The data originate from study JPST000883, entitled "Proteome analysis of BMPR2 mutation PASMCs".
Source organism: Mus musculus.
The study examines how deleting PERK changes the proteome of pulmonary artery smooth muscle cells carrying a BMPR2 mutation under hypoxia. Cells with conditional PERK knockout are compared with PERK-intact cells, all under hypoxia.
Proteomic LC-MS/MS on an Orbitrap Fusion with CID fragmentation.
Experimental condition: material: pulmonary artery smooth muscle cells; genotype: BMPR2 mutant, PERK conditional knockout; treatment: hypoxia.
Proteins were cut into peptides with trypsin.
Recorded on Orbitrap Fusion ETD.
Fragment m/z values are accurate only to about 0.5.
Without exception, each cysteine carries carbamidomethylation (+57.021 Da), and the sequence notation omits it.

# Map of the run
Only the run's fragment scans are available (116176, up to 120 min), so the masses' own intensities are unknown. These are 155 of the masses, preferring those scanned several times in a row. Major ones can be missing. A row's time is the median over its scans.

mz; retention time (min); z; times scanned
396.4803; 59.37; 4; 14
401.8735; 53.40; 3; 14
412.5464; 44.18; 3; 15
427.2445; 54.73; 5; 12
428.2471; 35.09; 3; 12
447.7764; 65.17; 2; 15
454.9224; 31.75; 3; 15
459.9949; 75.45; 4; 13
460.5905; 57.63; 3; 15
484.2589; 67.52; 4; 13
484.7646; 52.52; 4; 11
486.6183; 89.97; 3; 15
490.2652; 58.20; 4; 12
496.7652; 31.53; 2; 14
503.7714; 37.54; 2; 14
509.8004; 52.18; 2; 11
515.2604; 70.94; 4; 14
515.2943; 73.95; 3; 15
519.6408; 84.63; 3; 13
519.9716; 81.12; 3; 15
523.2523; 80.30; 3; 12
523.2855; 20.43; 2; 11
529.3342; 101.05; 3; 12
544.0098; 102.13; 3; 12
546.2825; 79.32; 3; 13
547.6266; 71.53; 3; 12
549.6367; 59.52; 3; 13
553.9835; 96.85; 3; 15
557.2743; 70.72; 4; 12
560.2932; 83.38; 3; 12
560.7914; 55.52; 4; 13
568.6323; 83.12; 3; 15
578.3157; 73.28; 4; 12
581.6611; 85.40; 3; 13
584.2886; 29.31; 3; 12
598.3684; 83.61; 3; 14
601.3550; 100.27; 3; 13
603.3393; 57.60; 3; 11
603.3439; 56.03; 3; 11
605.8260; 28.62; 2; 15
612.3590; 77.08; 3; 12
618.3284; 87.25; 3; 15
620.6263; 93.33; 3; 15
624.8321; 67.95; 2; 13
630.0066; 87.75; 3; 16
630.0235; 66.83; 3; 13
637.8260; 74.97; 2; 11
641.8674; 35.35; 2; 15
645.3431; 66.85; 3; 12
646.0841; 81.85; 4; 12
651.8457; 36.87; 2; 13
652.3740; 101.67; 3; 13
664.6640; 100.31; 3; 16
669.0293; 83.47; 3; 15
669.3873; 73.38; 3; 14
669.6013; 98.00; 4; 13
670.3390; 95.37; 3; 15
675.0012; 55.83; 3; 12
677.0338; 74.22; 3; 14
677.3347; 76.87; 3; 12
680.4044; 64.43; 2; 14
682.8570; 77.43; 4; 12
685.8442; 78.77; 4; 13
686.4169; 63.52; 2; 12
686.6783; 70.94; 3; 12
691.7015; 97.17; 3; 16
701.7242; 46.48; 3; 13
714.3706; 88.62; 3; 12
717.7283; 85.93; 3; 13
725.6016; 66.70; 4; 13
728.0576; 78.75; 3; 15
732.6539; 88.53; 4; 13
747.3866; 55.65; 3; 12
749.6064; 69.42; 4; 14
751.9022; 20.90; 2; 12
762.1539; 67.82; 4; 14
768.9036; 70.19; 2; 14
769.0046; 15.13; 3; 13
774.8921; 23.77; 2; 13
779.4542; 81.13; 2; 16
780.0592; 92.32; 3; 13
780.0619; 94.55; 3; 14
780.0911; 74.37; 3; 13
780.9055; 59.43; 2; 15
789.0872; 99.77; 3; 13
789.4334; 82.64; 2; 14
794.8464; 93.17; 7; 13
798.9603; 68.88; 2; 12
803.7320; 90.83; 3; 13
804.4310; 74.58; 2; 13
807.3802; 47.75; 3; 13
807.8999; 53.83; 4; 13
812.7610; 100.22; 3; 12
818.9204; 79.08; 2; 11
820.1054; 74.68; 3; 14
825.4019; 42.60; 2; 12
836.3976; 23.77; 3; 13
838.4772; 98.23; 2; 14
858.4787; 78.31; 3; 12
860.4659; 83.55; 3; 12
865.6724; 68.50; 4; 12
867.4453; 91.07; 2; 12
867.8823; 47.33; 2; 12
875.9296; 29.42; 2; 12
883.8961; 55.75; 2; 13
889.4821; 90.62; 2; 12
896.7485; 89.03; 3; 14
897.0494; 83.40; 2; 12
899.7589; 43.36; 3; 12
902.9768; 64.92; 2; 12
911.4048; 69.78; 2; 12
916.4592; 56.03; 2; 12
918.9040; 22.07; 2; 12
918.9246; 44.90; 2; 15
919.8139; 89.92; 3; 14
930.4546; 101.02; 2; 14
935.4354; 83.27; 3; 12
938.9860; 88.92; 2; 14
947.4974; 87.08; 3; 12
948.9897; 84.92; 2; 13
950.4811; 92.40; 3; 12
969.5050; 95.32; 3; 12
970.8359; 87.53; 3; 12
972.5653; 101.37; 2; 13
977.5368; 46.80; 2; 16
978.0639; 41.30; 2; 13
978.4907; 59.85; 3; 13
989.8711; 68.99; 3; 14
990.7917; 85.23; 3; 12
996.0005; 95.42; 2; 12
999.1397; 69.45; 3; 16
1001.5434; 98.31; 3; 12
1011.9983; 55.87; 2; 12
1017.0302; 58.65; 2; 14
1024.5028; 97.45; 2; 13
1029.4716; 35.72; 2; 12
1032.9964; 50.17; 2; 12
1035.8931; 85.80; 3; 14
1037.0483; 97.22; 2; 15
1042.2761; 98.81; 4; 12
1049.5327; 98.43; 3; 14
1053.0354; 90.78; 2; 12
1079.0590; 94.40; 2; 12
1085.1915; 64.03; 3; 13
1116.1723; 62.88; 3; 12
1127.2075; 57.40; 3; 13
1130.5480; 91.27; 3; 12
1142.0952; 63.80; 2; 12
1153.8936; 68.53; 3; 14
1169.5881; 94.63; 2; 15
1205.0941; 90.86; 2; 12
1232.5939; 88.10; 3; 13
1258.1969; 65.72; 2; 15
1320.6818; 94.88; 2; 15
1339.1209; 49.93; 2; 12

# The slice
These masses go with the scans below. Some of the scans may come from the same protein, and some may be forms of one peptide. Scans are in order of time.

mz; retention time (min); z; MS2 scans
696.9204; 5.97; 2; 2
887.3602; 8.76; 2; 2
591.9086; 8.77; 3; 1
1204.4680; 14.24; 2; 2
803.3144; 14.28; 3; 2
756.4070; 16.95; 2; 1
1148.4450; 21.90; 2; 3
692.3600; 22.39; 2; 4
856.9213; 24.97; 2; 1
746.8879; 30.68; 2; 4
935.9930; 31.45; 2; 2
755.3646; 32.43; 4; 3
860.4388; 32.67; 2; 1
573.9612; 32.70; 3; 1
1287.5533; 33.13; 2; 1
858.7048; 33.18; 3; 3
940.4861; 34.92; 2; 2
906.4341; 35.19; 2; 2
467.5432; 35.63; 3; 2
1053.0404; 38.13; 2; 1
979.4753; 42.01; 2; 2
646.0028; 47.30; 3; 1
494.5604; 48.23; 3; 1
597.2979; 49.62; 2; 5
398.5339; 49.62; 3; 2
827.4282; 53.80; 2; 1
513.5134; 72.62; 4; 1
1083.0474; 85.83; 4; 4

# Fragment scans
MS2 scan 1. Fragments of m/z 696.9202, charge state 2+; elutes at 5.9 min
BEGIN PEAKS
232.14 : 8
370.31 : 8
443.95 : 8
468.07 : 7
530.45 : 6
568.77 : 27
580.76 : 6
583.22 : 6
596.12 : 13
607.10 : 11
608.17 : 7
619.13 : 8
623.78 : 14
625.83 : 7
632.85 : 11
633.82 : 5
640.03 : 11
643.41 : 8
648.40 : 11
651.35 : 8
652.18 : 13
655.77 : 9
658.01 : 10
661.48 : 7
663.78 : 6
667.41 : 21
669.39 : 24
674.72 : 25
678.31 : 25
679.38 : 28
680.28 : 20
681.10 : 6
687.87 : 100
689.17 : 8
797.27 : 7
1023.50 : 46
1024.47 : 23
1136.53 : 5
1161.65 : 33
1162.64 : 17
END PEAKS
Putative peptide: KKLPEKPKPN(+0.98)GR
How sure: 98%
From: Protein LYRIC (Mtdh, Q80WJ7)
Assigned peaks: 232.14 [y2]; 370.31 [b3]; 443.95 [y4]; 568.77 [y10^2]; 596.12 [b5]; 623.78 [y11-18^2]; 632.85 [y11^2]; 651.35 [y6-18]; 669.39 [y6]; 687.87 [p-18^2]; 797.27 [y7]; 1023.50 [y9]; 1024.47 [y9 isotope]; 1136.53 [y10]; 1161.65 [b10]; 1162.64 [b10 isotope]

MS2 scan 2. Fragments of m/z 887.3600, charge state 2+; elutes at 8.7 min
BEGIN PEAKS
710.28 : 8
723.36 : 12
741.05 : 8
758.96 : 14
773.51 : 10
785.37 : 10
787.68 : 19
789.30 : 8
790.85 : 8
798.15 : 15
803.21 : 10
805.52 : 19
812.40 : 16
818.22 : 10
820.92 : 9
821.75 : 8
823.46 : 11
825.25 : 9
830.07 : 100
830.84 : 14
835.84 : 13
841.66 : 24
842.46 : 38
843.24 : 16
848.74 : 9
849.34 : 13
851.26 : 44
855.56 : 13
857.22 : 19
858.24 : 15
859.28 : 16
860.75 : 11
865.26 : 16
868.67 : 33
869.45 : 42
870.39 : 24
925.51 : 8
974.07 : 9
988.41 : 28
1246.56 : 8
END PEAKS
Putative peptide: DGRHCCPGGFHCSAR
How sure: 60%
From: Progranulin (Grn, P28798), if the peptide is right
Assigned peaks: 723.36 [y12^2]; 830.07 [y14^2]; 865.26 [b7-18]; 988.41 [y9]

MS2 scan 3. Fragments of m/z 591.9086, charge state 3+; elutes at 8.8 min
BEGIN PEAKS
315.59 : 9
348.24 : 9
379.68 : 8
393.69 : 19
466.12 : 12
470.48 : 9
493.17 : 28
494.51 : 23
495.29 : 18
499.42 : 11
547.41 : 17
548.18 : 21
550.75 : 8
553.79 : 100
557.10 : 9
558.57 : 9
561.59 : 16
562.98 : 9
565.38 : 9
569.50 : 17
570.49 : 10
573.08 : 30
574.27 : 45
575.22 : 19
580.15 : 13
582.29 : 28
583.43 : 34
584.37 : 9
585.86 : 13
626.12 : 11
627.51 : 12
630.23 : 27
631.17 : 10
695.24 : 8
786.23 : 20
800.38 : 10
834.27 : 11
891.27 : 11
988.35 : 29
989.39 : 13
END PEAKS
Putative peptide: DGRHCCPGGFHCSAR
How sure: 99%
From: Progranulin (Grn, P28798)
Assigned peaks: 315.59 [y5^2]; 393.69 [b6^2]; 466.12 [b4]; 493.17 [y4]; 494.51 [y9^2]; 499.42 [b9^2]; 553.79 [y14^3]; 573.08 [b10^2]; 585.86 [p-18^3]; 626.12 [b5]; 630.23 [y5]; 631.17 [y5 isotope]; 786.23 [b6]; 800.38 [b14^2]; 834.27 [y7]; 891.27 [y8]; 988.35 [y9]; 989.39 [y9 isotope]

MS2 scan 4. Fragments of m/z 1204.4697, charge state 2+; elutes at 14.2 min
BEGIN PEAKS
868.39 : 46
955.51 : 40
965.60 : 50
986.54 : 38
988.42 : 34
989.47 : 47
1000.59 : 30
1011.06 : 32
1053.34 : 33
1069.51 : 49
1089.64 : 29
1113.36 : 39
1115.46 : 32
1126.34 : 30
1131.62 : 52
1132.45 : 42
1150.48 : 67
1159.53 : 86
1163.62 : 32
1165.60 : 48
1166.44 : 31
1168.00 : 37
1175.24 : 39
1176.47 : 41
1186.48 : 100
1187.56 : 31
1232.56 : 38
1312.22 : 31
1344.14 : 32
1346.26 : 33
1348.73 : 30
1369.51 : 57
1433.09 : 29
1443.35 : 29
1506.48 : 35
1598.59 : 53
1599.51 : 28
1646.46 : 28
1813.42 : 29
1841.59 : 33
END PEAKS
Putative peptide: VGNVECGEGHFCHDNQTCCK
How sure: 90%
From: Progranulin (Grn, P28798)
Assigned peaks: 955.51 [y15^2]; 1069.51 [y17^2]; 1126.34 [y18^2]; 1186.48 [b11]; 1187.56 [b11 isotope]; 1369.51 [y10]; 1506.48 [y11]; 1598.59 [b14]; 1599.51 [b14 isotope]

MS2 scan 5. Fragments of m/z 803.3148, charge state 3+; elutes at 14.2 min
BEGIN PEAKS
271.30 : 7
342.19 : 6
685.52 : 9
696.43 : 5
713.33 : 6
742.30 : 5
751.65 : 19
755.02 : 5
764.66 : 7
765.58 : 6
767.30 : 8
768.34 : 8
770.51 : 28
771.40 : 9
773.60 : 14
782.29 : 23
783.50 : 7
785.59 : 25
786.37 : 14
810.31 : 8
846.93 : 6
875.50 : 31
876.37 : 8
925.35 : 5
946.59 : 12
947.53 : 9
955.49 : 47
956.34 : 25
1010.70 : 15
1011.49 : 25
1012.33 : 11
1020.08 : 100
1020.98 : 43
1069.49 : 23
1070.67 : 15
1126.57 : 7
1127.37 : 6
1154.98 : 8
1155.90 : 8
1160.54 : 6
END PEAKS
The same neutral mass as scan 4, at another charge and at about the same time. Recurring here: scan 4's y15^2, y17^2 and y18^2.
Putative peptide: VGNVECGEGHFCHDNQTCCK
How sure: 99%
From: Progranulin (Grn, P28798)
Assigned peaks: 271.30 [b3]; 342.19 [a4]; 685.52 [y10^2]; 696.43 [y5]; 713.33 [y17^3]; 742.30 [b13^2]; 751.65 [y18^3]; 770.51 [y19^3]; 773.60 [y12-18^2 or y12-17^2]; 782.29 [y12^2]; 810.31 [y6]; 846.93 [y13^2]; 875.50 [y14^2]; 925.35 [y7]; 946.59 [y15-18^2]; 955.49 [y15^2]; 1020.08 [y16^2]; 1069.49 [y17^2]; 1126.57 [y18^2]; 1154.98 [y19^2]

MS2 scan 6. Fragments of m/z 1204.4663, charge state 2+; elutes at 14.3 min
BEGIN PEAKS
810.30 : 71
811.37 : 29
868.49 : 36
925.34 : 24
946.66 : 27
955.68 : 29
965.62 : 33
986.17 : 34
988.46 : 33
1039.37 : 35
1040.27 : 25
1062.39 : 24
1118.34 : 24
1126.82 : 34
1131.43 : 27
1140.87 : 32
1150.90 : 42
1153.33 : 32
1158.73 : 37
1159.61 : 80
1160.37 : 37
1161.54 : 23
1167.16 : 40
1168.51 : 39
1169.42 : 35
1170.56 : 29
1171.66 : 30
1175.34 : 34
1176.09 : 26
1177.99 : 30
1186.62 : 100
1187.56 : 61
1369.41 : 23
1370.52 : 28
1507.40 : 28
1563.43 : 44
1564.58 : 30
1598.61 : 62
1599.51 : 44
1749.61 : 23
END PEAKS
The same neutral mass as scan 5, at another charge and at about the same time. Shared peaks include scan 5's y6, y7 and y15^2.
Putative peptide: VGNVECGEGHFCHDNQTCCK
How sure: 99%
From: Progranulin (Grn, P28798)
Assigned peaks: 810.30 [y6]; 811.37 [y6 isotope]; 925.34 [y7]; 955.68 [y15^2]; 1039.37 [b10]; 1040.27 [b10 isotope]; 1062.39 [y8]; 1131.43 [b19^2]; 1168.51 [b11-18]; 1169.42 [b11-18 isotope]; 1186.62 [b11]; 1187.56 [b11 isotope]; 1369.41 [y10]; 1563.43 [y12]; 1564.58 [y12 isotope]; 1598.61 [b14]; 1599.51 [b14 isotope]; 1749.61 [y14]

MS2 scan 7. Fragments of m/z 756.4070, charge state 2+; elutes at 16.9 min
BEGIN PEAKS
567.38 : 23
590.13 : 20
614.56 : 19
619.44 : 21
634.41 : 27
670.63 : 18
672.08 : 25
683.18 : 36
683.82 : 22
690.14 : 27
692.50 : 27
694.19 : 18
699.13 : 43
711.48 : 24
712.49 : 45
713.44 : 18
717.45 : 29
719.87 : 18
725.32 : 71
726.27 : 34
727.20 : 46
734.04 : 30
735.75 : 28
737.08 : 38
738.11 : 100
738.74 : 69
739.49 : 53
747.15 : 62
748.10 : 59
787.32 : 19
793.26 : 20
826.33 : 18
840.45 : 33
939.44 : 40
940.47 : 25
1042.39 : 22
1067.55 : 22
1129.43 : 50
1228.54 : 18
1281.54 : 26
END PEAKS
Putative peptide: DESLKVDEHLAKK
How sure: 99%
From: Annexin A3 (Anxa3, O35639)
Assigned peaks: 619.44 [b11^2]; 634.41 [y11^2]; 672.08 [b6]; 699.13 [y12^2]; 725.32 [y6]; 726.27 [y6 isotope]; 747.15 [p-18^2]; 787.32 [b7]; 840.45 [y7]; 939.44 [y8]; 940.47 [y8 isotope]; 1067.55 [y9]

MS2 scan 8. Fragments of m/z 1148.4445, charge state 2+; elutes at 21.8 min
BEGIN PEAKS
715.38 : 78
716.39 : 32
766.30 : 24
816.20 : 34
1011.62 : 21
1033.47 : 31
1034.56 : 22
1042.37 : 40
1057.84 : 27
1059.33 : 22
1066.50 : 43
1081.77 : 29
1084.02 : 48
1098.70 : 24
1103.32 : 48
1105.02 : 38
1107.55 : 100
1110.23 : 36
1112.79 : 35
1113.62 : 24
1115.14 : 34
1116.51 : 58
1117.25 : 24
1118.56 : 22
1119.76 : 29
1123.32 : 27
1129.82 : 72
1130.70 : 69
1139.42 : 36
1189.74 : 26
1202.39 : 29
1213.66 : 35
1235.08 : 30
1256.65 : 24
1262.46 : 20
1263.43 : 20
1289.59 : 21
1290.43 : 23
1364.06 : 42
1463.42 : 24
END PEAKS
Putative peptide: EVKCDM(+15.99)EVSCPEGYTCCR
How sure: 90%
From: Progranulin (Grn, P28798)
Assigned peaks: 816.20 [y6]; 1042.37 [y8]; 1084.02 [y17^2]; 1139.42 [p-18^2]; 1202.39 [y9]; 1289.59 [y10]; 1463.42 [b12-17]

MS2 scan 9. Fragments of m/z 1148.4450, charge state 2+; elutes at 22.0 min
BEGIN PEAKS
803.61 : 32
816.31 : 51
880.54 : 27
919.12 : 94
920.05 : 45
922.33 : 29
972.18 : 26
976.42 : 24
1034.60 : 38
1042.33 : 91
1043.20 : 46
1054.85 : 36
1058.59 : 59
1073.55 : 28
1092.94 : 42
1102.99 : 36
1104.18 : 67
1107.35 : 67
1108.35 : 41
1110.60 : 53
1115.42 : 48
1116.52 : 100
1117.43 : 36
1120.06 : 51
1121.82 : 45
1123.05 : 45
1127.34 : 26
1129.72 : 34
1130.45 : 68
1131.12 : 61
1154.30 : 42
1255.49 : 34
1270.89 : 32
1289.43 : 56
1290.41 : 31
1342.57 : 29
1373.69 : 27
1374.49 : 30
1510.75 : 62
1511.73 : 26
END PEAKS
The same precursor as scan 8 and at about the same time. Recurring here: that scan's y6, y8 and y10.
Putative peptide: EVKCDM(+15.99)EVSCPEGYTCCR
How sure: 60%
From: Progranulin (Grn, P28798), if the peptide is right
Assigned peaks: 816.31 [y6]; 1034.60 [y16^2]; 1042.33 [y8]; 1043.20 [y8 isotope]; 1289.43 [y10]; 1290.41 [y10 isotope]

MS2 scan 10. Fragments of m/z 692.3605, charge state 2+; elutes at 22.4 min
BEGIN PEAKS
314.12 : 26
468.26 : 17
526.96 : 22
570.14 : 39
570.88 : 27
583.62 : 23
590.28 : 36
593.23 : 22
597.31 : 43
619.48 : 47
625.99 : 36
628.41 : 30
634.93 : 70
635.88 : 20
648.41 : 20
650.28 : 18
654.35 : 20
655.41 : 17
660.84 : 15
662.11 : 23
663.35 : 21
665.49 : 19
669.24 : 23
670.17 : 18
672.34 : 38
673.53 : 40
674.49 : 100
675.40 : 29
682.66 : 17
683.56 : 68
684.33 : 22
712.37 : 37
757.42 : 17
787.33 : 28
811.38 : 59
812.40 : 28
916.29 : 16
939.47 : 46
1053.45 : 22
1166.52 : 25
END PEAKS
Relative to scan 7, this peptide measures about 128.09 Da lighter. Recurring here: that scan's b6, b7 and b11^2. Moved by the same mass, divided by the ion's charge: that scan's y6 to 597.31 (y5 here), y7 to 712.37 (y6 here), y8 to 811.38 (y7 here), y9 to 939.47 (y8 here), y11^2 to 570.14 (y10^2 here).
Putative peptide: DESLKVDEHLAK
How sure: 99%
From: Annexin A3 (Anxa3, O35639)
Assigned peaks: 314.12 [y3-17 or b3-18]; 468.26 [y4]; 526.96 [y9^2]; 570.14 [y10^2]; 597.31 [y5]; 619.48 [b11^2]; 634.93 [y11^2]; 654.35 [b6-18]; 672.34 [b6]; 683.56 [p-18^2]; 712.37 [y6]; 787.33 [b7]; 811.38 [y7]; 812.40 [y7 isotope]; 916.29 [b8]; 939.47 [y8]; 1053.45 [b9]; 1166.52 [b10]

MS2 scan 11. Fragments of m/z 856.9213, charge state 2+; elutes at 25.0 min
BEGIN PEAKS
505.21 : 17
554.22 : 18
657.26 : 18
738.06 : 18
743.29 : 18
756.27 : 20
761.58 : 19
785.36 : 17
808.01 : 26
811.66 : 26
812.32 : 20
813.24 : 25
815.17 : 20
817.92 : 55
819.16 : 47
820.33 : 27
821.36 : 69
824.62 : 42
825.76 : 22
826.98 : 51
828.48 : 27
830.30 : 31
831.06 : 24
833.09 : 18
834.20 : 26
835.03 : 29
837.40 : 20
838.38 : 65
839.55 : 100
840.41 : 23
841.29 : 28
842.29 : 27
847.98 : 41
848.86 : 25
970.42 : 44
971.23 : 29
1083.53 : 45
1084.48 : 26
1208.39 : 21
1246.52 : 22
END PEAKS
Putative peptide: THDLYIQSHISENR
How sure: 90%
From: Guanine deaminase (Gda, Q9R111)
Assigned peaks: 505.21 [y4]; 738.06 [y12^2]; 743.29 [b6]; 847.98 [p-18^2]; 970.42 [y8]; 971.23 [y8 isotope]; 1083.53 [y9]; 1084.48 [y9 isotope]; 1208.39 [b10]; 1246.52 [y10]

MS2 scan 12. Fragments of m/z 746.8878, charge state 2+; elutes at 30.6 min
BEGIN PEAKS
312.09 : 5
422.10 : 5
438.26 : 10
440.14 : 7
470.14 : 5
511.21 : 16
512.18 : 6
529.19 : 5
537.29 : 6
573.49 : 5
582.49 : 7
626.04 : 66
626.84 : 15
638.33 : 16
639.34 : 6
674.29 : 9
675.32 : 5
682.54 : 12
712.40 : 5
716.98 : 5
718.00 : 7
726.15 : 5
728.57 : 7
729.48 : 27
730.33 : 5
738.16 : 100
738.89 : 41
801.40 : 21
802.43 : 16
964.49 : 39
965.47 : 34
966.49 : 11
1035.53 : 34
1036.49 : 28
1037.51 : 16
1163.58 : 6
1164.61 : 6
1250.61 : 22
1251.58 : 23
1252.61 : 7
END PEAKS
Putative peptide: EISQAYYTVYKK
How sure: 99%
From: Annexin A3 (Anxa3, O35639)
Assigned peaks: 312.09 [b3-18]; 438.26 [y3]; 440.14 [b4-18]; 511.21 [b5-18]; 529.19 [b5]; 537.29 [y4]; 582.49 [y9^2]; 626.04 [y10^2]; 638.33 [y5]; 639.34 [y5 isotope]; 674.29 [b6-18]; 682.54 [y11^2]; 738.16 [p-18^2]; 801.40 [y6]; 964.49 [y7]; 1035.53 [y8]; 1036.49 [y8 isotope]; 1163.58 [y9]; 1250.61 [y10]

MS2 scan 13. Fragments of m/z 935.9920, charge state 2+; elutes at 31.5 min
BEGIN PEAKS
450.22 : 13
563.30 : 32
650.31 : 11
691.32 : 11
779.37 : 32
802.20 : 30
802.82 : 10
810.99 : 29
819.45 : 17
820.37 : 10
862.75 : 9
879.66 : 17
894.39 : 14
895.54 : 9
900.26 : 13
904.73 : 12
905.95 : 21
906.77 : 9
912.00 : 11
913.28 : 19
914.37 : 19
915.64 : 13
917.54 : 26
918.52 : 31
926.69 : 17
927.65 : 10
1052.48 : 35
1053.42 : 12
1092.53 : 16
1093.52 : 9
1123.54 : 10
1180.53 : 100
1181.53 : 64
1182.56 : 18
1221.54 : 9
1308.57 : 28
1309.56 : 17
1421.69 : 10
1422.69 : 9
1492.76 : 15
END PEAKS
Putative peptide: LHQALKGAGTDEFTLNR
How sure: 99%
From: Annexin A3 (Anxa3, O35639)
Assigned peaks: 450.22 [b4]; 563.30 [b5]; 650.31 [y5]; 691.32 [b6]; 779.37 [y6]; 810.99 [y15^2]; 819.45 [b8]; 820.37 [b8 isotope]; 879.66 [y16^2]; 894.39 [y7]; 895.54 [y7 isotope]; 1052.48 [y9]; 1053.42 [y9 isotope]; 1092.53 [b11]; 1093.52 [b11 isotope]; 1123.54 [y10]; 1180.53 [y11]; 1181.53 [y11 isotope]; 1221.54 [b12]; 1308.57 [y12]; 1309.56 [y12 isotope]; 1421.69 [y13]; 1422.69 [y13 isotope]; 1492.76 [y14]

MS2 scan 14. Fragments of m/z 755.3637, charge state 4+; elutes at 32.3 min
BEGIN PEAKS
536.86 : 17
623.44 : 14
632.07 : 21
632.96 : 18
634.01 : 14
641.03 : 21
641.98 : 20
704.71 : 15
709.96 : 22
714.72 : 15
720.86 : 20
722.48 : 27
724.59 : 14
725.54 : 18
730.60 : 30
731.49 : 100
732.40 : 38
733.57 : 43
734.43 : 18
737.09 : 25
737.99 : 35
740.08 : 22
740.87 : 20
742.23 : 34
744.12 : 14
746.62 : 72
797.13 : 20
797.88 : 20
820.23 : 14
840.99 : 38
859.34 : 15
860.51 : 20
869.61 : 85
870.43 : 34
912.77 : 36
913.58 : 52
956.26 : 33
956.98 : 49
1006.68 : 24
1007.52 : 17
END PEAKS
Putative peptide: TKSENGLEFTSSGSANTETTKVN(+0.98)GSLETK
How sure: 70%
Not ruled out: TKSEN(+0.98)GLEFTSSGSANTETTKVNGSLETK (prob. 10%); TKSENGLEFTSSGSAN(+0.98)TETTKVNGSLETK (prob. 10%)
Positional isomers that this scan does not fully resolve.
From: Non-selective voltage-gated ion channel VDAC1 (Vdac1, Q60932)
Assigned peaks for the first candidate: 720.86 [y21^3]; 724.59 [b21^3]; 740.08 [b15-18^2]; 840.99 [y16^2]; 859.34 [b8]; 869.61 [y17^2]; 912.77 [y18^2]; 956.26 [y19^2]

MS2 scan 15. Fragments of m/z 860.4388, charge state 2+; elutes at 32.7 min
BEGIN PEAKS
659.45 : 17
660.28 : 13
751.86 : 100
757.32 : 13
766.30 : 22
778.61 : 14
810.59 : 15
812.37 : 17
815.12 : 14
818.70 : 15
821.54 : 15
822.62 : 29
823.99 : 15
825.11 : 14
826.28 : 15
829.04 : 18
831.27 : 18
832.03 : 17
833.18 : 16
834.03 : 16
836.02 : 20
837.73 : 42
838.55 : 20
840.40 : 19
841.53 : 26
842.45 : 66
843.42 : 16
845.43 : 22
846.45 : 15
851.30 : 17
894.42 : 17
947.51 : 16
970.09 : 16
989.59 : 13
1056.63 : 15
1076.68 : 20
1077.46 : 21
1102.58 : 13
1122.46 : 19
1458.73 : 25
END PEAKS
Putative peptide: STHSGKIDYIAGLDSR
How sure: 90%
From: Adenine phosphoribosyltransferase (Aprt, P08030)
Assigned peaks: 766.30 [y14^2]; 826.28 [b8]; 851.30 [p-18^2]; 894.42 [y8]; 989.59 [b9]; 1102.58 [b10]; 1122.46 [y10]; 1458.73 [b14]

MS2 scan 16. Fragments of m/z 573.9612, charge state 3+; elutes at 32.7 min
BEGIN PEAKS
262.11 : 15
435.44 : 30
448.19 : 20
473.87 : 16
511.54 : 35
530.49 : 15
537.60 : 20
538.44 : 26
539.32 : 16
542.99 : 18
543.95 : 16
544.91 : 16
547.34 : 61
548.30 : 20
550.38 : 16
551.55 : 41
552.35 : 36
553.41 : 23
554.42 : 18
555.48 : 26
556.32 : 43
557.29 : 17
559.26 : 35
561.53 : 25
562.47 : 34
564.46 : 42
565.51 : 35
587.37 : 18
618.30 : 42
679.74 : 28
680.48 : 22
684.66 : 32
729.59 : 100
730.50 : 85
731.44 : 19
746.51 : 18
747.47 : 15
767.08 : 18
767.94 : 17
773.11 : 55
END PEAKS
Putative peptide: STHSGKIDYIAGLDSR
How sure: 90%
From: Adenine phosphoribosyltransferase (Aprt, P08030)
Assigned peaks: 262.11 [y2]; 448.19 [y8^2]; 511.54 [y14^3]; 542.99 [b10-18^2]; 547.34 [y5]; 548.30 [y5 isotope]; 587.37 [b11^2]; 618.30 [y6]

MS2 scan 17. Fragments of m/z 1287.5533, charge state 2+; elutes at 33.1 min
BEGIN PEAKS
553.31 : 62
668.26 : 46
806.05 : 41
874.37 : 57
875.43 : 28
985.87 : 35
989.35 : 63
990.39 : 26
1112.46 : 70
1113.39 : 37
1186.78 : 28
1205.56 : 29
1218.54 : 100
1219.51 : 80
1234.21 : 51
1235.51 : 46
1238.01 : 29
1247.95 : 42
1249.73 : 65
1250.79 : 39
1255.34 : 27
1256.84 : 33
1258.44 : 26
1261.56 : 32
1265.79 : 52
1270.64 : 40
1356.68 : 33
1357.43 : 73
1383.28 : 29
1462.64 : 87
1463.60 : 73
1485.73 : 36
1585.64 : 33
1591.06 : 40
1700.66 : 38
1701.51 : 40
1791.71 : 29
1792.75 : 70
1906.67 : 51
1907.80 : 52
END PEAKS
Putative peptide: RPSPDDDLTDEDNDDMQLQAQR
How sure: 90%
From: E3 ubiquitin-protein ligase NEDD4 (Nedd4, P46935)
Assigned peaks: 553.31 [b5]; 668.26 [b6]; 874.37 [y7]; 875.43 [y7 isotope]; 989.35 [y8]; 990.39 [y8 isotope]; 1112.46 [b10]; 1113.39 [b10 isotope]; 1218.54 [y10]; 1219.51 [y10 isotope]; 1356.68 [b12]; 1462.64 [y12]; 1463.60 [y12 isotope]; 1585.64 [b14]; 1700.66 [b15]; 1701.51 [b15 isotope]; 1791.71 [y15]; 1906.67 [y16]; 1907.80 [y16 isotope]

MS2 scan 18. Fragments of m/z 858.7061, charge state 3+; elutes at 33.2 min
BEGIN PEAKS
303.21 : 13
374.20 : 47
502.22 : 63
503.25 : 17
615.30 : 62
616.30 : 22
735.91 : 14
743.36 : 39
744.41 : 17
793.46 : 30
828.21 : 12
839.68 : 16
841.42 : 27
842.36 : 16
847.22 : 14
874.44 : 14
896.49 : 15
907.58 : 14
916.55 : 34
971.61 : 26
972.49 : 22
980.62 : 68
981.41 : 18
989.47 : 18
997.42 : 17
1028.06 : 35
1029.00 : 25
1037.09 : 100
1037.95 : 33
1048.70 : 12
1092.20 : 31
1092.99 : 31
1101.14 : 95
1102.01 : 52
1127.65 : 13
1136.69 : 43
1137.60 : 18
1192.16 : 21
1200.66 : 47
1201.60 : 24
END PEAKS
Putative peptide: RPSPDDDLTDEDNDDMQLQAQR
How sure: 99%
From: E3 ubiquitin-protein ligase NEDD4 (Nedd4, P46935)
Assigned peaks: 303.21 [y2]; 374.20 [y3]; 502.22 [y4]; 503.25 [y4 isotope]; 615.30 [y5]; 616.30 [y5 isotope]; 735.91 [b13^2]; 743.36 [y6]; 744.41 [y6 isotope]; 793.46 [b14^2]; 839.68 [y14^2]; 874.44 [y7]; 896.49 [y15^2 or b8]; 916.55 [b16^2]; 980.62 [b17^2]; 989.47 [y8]; 997.42 [b9]; 1028.06 [b18-18^2]; 1037.09 [b18^2]; 1101.14 [b19^2]; 1127.65 [b20-18^2]; 1136.69 [b20^2]; 1200.66 [b21^2]

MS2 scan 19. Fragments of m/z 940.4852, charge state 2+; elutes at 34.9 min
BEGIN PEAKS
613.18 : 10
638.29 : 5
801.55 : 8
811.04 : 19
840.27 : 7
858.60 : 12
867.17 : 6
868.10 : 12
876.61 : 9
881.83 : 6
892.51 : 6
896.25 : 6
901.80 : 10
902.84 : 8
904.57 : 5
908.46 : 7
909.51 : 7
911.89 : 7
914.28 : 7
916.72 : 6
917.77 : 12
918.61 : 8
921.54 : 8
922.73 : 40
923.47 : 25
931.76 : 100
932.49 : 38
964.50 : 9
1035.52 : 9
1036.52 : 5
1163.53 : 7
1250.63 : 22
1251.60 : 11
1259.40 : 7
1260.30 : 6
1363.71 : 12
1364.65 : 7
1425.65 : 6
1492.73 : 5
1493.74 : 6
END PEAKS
Relative to scan 12, this peptide measures about 387.19 Da heavier. Recurring here: that scan's y5, y6, y7, y8, y9 and y10. Moved by the same mass, divided by the ion's charge: that scan's y11^2 to 876.61 (y14^2 here).
Putative peptide: QMKEISQAYYTVYKK
How sure: 99%
From: Annexin A3 (Anxa3, O35639)
Assigned peaks: 638.29 [y5]; 801.55 [y6]; 811.04 [y13^2]; 858.60 [b14-18^2]; 876.61 [y14^2]; 931.76 [p-18^2]; 964.50 [y7]; 1035.52 [y8]; 1036.52 [y8 isotope]; 1163.53 [y9]; 1250.63 [y10]; 1251.60 [y10 isotope]; 1363.71 [y11]; 1364.65 [y11 isotope]; 1425.65 [b12-17]; 1492.73 [y12]

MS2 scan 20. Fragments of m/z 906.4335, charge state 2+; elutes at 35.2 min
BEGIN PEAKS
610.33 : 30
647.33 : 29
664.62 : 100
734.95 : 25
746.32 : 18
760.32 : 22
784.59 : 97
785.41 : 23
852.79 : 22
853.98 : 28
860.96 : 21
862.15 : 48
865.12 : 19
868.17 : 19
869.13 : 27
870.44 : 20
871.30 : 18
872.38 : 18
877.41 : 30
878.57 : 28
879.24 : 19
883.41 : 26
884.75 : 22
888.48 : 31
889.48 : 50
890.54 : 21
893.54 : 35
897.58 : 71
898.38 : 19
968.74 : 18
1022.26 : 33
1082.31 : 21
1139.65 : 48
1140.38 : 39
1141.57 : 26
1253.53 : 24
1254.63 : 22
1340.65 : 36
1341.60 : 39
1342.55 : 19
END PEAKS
Putative peptide: EDVKSCAEFVSGSQLR
How sure: 99%
From: ATP synthase peripheral stalk subunit d, mitochondrial (Atp5pd, Q9DCX2)
Assigned peaks: 647.33 [y6]; 734.95 [y13^2]; 746.32 [y7]; 784.59 [y14^2]; 893.54 [y8]; 897.58 [p-18^2]; 1022.26 [y9]; 1253.53 [y11]; 1254.63 [y11 isotope]; 1340.65 [y12]

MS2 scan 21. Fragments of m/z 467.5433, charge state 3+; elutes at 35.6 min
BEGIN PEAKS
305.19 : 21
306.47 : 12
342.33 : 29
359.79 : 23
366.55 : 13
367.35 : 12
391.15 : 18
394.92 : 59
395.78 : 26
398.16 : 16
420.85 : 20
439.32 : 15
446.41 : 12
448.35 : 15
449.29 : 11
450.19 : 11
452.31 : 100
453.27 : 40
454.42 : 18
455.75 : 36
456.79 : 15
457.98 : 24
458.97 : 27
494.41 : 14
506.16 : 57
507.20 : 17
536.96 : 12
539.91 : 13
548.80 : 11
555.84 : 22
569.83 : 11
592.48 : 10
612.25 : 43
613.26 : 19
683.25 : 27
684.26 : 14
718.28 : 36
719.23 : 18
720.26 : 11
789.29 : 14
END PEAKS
Putative peptide: YQVDPDACFSAK
How sure: 99%
From: Non-selective voltage-gated ion channel VDAC1 (Vdac1, Q60932)
Assigned peaks: 305.19 [y3]; 342.33 [y6^2]; 359.79 [b6^2]; 391.15 [b3]; 394.92 [b7^2]; 448.35 [y8^2]; 452.31 [y4]; 453.27 [y4 isotope]; 506.16 [b4]; 507.20 [b4 isotope]; 548.80 [b9^2]; 592.48 [b10^2]; 612.25 [y5]; 613.26 [y5 isotope]; 683.25 [y6]; 684.26 [y6 isotope]; 718.28 [b6]; 719.23 [b6 isotope]; 789.29 [b7]

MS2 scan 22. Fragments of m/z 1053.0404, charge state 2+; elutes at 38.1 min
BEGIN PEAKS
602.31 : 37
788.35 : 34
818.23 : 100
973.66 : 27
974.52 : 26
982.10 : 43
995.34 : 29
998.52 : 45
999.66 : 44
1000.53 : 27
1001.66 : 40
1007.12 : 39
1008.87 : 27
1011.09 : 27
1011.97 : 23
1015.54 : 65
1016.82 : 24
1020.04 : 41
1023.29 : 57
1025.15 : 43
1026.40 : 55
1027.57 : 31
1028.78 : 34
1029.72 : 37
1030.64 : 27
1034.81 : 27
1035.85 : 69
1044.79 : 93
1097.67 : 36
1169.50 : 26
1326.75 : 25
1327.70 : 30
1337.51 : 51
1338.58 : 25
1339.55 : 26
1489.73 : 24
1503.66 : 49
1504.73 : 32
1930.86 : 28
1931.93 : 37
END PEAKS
Putative peptide: AAAQEQYSAAVARGESAGLVR
How sure: 90%
From: Inter-alpha-trypsin inhibitor heavy chain H4 (ITIH4, Q3T052, Bos taurus), a common contaminant
Assigned peaks: 602.31 [y6]; 788.35 [y8]; 818.23 [y16^2]; 982.10 [y19^2]; 1015.54 [y10]; 1326.75 [y14-17]; 1489.73 [y15-17]; 1503.66 [b15]; 1504.73 [b15 isotope]; 1930.86 [b20]; 1931.93 [b20 isotope]

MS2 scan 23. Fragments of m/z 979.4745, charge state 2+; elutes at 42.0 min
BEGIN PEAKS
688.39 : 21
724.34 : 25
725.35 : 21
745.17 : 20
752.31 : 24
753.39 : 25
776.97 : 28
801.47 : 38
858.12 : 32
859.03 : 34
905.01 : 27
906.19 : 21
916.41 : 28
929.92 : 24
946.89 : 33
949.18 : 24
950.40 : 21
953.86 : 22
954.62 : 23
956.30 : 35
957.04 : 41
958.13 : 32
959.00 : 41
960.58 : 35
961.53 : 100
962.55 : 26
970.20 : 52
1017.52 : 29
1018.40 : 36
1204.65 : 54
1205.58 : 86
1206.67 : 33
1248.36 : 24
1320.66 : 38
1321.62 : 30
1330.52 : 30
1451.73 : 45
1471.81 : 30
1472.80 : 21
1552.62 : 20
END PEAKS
Putative peptide: EIYTMDSTTDIKADINK
How sure: 99%
From: Lysosome-associated membrane glycoprotein 1 (Lamp1, P11438)
Assigned peaks: 688.39 [y6]; 753.39 [b6]; 776.97 [y14^2]; 801.47 [y7]; 916.41 [y8]; 970.20 [p-18^2]; 1017.52 [y9]; 1205.58 [y11]; 1206.67 [y11 isotope]; 1320.66 [y12]; 1321.62 [y12 isotope]; 1451.73 [y13]; 1552.62 [y14]

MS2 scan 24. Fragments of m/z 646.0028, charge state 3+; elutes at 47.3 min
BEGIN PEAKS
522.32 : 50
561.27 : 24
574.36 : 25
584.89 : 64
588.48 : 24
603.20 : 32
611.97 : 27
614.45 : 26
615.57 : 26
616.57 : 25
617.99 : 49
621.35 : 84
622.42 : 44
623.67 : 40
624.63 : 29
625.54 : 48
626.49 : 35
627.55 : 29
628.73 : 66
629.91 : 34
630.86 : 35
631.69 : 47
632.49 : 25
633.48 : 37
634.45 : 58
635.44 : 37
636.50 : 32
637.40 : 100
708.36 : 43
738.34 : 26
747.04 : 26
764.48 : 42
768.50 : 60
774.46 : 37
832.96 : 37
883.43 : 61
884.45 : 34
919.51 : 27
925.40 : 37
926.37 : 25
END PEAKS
Putative peptide: MERPYTFKDFVLHPR
How sure: 99%
From: E3 ubiquitin-protein ligase NEDD4 (Nedd4, P46935)
Assigned peaks: 522.32 [y4]; 584.89 [b9^2]; 621.35 [y5]; 622.42 [y5 isotope]; 764.48 [b12^2]; 768.50 [y6]; 832.96 [b13^2]; 883.43 [y7]; 884.45 [y7 isotope]; 925.40 [b7]; 926.37 [b7 isotope]

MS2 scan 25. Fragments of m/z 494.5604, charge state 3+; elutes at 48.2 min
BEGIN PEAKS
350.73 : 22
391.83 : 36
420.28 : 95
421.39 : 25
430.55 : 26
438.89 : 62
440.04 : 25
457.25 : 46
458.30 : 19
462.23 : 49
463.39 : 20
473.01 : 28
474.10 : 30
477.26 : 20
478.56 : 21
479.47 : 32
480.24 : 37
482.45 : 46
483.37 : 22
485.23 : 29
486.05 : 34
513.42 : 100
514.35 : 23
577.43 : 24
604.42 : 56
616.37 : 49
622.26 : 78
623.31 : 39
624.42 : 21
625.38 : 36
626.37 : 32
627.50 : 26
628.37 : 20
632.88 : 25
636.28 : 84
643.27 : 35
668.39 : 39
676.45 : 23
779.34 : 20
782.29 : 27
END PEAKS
Putative peptide: LNTGAWGCCPFAK
How sure: 99%
From: Progranulin (Grn, P28798)
Assigned peaks: 350.73 [b7^2]; 391.83 [y6^2]; 420.28 [y7^2]; 457.25 [b5]; 458.30 [b5 isotope]; 462.23 [y4]; 463.39 [y4 isotope]; 513.42 [y8^2]; 577.43 [y10^2]; 622.26 [y5]; 623.31 [y5 isotope]; 632.88 [b11^2]; 643.27 [b6]; 668.39 [b12^2]; 782.29 [y6]

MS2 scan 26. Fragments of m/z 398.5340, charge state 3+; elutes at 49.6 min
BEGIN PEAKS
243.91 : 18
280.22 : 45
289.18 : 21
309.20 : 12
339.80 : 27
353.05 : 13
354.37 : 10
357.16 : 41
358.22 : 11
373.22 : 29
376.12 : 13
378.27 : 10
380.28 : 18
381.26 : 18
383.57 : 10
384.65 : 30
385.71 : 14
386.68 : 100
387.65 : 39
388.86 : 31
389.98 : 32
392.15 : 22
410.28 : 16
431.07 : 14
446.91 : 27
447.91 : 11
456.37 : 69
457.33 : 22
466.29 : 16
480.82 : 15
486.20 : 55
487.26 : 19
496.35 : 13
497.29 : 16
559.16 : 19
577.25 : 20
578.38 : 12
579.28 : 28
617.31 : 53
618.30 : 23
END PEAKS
Putative peptide: EATFQMELPK
How sure: 99%
From: Inter-alpha-trypsin inhibitor heavy chain H4 (ITIH4, Q3T052, Bos taurus), a common contaminant
Assigned peaks: 243.91 [y2 or y4^2]; 280.22 [b5-18^2]; 289.18 [b5^2]; 309.20 [y5^2]; 357.16 [y3]; 358.22 [y3 isotope]; 373.22 [y6^2]; 431.07 [b4-18]; 446.91 [y7^2]; 486.20 [y4]; 487.26 [y4 isotope]; 497.29 [y8^2]; 577.25 [b5]; 617.31 [y5]; 618.30 [y5 isotope]

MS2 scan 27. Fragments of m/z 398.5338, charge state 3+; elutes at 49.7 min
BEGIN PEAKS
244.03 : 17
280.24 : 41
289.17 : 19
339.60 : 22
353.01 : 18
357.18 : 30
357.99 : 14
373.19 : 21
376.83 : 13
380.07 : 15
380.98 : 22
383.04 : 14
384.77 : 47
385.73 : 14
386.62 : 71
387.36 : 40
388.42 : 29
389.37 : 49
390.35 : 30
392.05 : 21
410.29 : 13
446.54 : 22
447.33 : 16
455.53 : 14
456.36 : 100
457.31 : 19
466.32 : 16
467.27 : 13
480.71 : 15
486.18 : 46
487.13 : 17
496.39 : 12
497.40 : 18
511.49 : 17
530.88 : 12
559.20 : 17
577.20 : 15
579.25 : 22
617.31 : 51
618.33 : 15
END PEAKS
The same precursor as scan 26 and at about the same time. The peaks in common include that scan's b5, b5^2, y3, y4, y5, y6^2 and y8^2.
Putative peptide: EATFQMELPK
How sure: 99%
From: Inter-alpha-trypsin inhibitor heavy chain H4 (ITIH4, Q3T052, Bos taurus), a common contaminant
Assigned peaks: 244.03 [y2]; 280.24 [b5-18^2]; 289.17 [b5^2]; 357.18 [y3]; 373.19 [y6^2]; 486.18 [y4]; 487.13 [y4 isotope]; 497.40 [y8^2]; 577.20 [b5]; 617.31 [y5]; 618.33 [y5 isotope]

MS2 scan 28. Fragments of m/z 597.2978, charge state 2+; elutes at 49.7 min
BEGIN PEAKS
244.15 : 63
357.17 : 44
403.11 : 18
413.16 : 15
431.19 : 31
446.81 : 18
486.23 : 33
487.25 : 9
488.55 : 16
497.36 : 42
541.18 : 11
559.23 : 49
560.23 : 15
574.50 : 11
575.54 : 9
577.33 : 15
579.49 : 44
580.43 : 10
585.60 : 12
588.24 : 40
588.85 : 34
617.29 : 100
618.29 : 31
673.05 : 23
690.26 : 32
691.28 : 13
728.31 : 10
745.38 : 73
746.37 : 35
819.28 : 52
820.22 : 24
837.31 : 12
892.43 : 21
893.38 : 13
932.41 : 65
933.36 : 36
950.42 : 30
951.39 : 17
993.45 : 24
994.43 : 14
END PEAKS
The same neutral mass as scan 26, at another charge and at about the same time. Recurring here: that scan's b5, y3, y4, y5, y7^2 and y8^2.
Putative peptide: EATFQMELPK
How sure: 99%
From: Inter-alpha-trypsin inhibitor heavy chain H4 (ITIH4, Q3T052, Bos taurus), a common contaminant
Assigned peaks: 244.15 [y2]; 357.17 [y3]; 431.19 [b4-18]; 446.81 [y7^2]; 486.23 [y4]; 487.25 [y4 isotope]; 497.36 [y8^2]; 559.23 [b5-18]; 577.33 [b5]; 588.24 [p-18^2]; 617.29 [y5]; 618.29 [y5 isotope]; 690.26 [b6-18]; 728.31 [y6-17]; 745.38 [y6]; 746.37 [y6 isotope]; 819.28 [b7-18]; 820.22 [b7-18 isotope]; 837.31 [b7]; 892.43 [y7]; 893.38 [y7 isotope]; 932.41 [b8-18]; 933.36 [b8-18 isotope]; 950.42 [b8]; 951.39 [b8 isotope]; 993.45 [y8]; 994.43 [y8 isotope]

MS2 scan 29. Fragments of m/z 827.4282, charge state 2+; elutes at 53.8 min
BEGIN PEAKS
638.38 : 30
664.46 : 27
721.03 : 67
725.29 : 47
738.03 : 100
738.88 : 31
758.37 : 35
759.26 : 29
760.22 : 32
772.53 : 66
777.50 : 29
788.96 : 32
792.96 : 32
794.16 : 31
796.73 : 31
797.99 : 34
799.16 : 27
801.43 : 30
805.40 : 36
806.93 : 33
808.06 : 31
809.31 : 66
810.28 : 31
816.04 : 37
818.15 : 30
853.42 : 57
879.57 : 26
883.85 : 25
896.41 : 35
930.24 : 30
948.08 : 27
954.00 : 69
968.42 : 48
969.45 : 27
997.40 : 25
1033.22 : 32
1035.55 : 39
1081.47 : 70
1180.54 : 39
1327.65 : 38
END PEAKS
Putative peptide: NVIFVIDKSGSMMGR
How sure: 99%
From: Inter-alpha-trypsin inhibitor heavy chain H4 (ITIH4, Q3T052, Bos taurus), a common contaminant
Assigned peaks: 638.38 [y6]; 664.46 [y12^2]; 721.03 [y13^2]; 725.29 [y7]; 801.43 [b7]; 853.42 [y8]; 968.42 [y9]; 969.45 [y9 isotope]; 1081.47 [y10]; 1180.54 [y11]; 1327.65 [y12]

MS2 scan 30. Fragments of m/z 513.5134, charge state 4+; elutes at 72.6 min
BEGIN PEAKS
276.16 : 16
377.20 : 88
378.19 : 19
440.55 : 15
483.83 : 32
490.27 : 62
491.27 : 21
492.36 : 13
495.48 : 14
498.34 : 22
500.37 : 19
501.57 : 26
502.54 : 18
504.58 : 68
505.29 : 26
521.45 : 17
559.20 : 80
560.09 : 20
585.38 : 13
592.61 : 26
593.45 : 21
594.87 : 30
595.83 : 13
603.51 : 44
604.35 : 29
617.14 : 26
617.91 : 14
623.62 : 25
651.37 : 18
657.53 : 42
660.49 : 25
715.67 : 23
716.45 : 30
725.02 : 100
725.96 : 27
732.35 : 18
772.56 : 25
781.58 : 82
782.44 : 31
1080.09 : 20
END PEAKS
Putative peptide: SMKGTGTDEDALIEILTTR
How sure: 90%
From: Annexin A3 (Anxa3, O35639)
Assigned peaks: 276.16 [y2]; 377.20 [y3]; 378.19 [y3 isotope]; 490.27 [y4]; 491.27 [y4 isotope]; 505.29 [b5]; 585.38 [y5-18]; 594.87 [b12-18^2]; 603.51 [y5]; 651.37 [b13-18^2]; 660.49 [b13^2]; 725.02 [b14^2]; 732.35 [y6]; 772.56 [b15-18^2]; 781.58 [b15^2]

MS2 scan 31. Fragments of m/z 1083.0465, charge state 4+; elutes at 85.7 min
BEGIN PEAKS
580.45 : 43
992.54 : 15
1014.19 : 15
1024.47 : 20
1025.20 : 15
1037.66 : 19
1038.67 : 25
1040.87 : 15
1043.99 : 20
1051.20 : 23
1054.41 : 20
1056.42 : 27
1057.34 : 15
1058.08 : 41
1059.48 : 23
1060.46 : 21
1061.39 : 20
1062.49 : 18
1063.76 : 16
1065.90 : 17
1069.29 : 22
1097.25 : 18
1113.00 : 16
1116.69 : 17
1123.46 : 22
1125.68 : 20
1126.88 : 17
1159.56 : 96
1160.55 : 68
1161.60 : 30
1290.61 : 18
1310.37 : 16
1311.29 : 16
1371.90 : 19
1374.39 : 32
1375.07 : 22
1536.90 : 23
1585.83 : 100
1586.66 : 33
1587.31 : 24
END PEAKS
Putative peptide: ILDDLSPHDQFDLISFSSEATTWKPLLVPASTENVNEAK isolated at M+1
How sure: 50%
Not ruled out: ILDDLSPHDQ(+0.98)FDLISFSSEATTWKPLLVPASTENVNEAK (prob. 5%)
A deamidated peptide is hard to tell from a heavier isotope of the unmodified one.
From: Inter-alpha-trypsin inhibitor heavy chain H4 (ITIH4, Q3T052, Bos taurus), a common contaminant, if the peptide is right
Assigned peaks for the first candidate: 580.45 [y11^2]; 1024.47 [b27^3]; 1065.90 [y29^3]; 1159.56 [y11]; 1160.55 [y11 isotope]; 1310.37 [y24^2 or b23^2]; 1371.90 [y13]; 1374.39 [b24^2]

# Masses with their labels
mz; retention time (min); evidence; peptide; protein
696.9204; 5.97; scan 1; KKLPEKPKPN(+0.98)GR; Mtdh
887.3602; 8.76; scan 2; DGRHCCPGGFHCSAR (uncertain); Grn, if the peptide is right
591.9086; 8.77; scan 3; DGRHCCPGGFHCSAR; Grn
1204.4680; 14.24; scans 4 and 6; VGNVECGEGHFCHDNQTCCK; Grn
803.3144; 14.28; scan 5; VGNVECGEGHFCHDNQTCCK; Grn
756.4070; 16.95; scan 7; DESLKVDEHLAKK; Anxa3
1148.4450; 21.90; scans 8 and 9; EVKCDM(+15.99)EVSCPEGYTCCR; Grn
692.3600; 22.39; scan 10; DESLKVDEHLAK; Anxa3
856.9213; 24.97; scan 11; THDLYIQSHISENR; Gda
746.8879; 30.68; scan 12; EISQAYYTVYKK; Anxa3
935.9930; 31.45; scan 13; LHQALKGAGTDEFTLNR; Anxa3
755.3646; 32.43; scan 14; TKSENGLEFTSSGSANTETTKVN(+0.98)GSLETK (site uncertain); Vdac1
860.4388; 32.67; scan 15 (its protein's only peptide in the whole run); STHSGKIDYIAGLDSR; Aprt (rests on one peptide)
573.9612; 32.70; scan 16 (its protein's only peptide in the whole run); STHSGKIDYIAGLDSR; Aprt (rests on one peptide)
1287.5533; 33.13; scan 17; RPSPDDDLTDEDNDDMQLQAQR; Nedd4
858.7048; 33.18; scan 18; RPSPDDDLTDEDNDDMQLQAQR; Nedd4
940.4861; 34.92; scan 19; QMKEISQAYYTVYKK; Anxa3
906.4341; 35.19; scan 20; EDVKSCAEFVSGSQLR; Atp5pd
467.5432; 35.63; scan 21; YQVDPDACFSAK; Vdac1
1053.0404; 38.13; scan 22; AAAQEQYSAAVARGESAGLVR; ITIH4 of Bos taurus, a contaminant
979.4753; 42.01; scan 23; EIYTMDSTTDIKADINK; Lamp1
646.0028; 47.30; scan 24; MERPYTFKDFVLHPR; Nedd4
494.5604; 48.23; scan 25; LNTGAWGCCPFAK; Grn
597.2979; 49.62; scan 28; EATFQMELPK; ITIH4 of Bos taurus, a contaminant
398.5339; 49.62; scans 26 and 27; EATFQMELPK; ITIH4 of Bos taurus, a contaminant
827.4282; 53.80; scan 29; NVIFVIDKSGSMMGR; ITIH4 of Bos taurus, a contaminant
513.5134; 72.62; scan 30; SMKGTGTDEDALIEILTTR; Anxa3
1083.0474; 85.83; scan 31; ILDDLSPHDQFDLISFSSEATTWKPLLVPASTENVNEAK isolated at M+1 (only a guess); ITIH4 of Bos taurus, a contaminant, if the peptide is right

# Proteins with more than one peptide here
- Scans 3, 4, 5, 6, 8 and 25: 4 peptides of Progranulin (Grn, P28798). These scans cover residues 279-309, 512-531 and 550-564 of its 589 residues. Scans 2 and 9 may belong here too.
- Scans 7, 10, 12, 13, 19 and 30: 6 peptides of Annexin A3 (Anxa3, O35639). These scans cover residues 102-120, 124-138, 165-177 and 258-274 of its 323 residues.
- Scans 14 and 21: 2 peptides of Non-selective voltage-gated ion channel VDAC1 (Vdac1, Q60932). These scans cover residues 46-74 and 238-249 of its 296 residues.
- Scans 17, 18 and 24: 2 peptides of E3 ubiquitin-protein ligase NEDD4 (Nedd4, P46935). These scans cover residues 179-193 and 279-300 of its 887 residues.
- Scans 22, 26, 27, 28 and 29: 3 peptides of Inter-alpha-trypsin inhibitor heavy chain H4 (ITIH4, Q3T052, Bos taurus), a common contaminant. These scans cover residues 67-76, 100-120 and 275-289 of its 916 residues. Scan 31 may belong here too.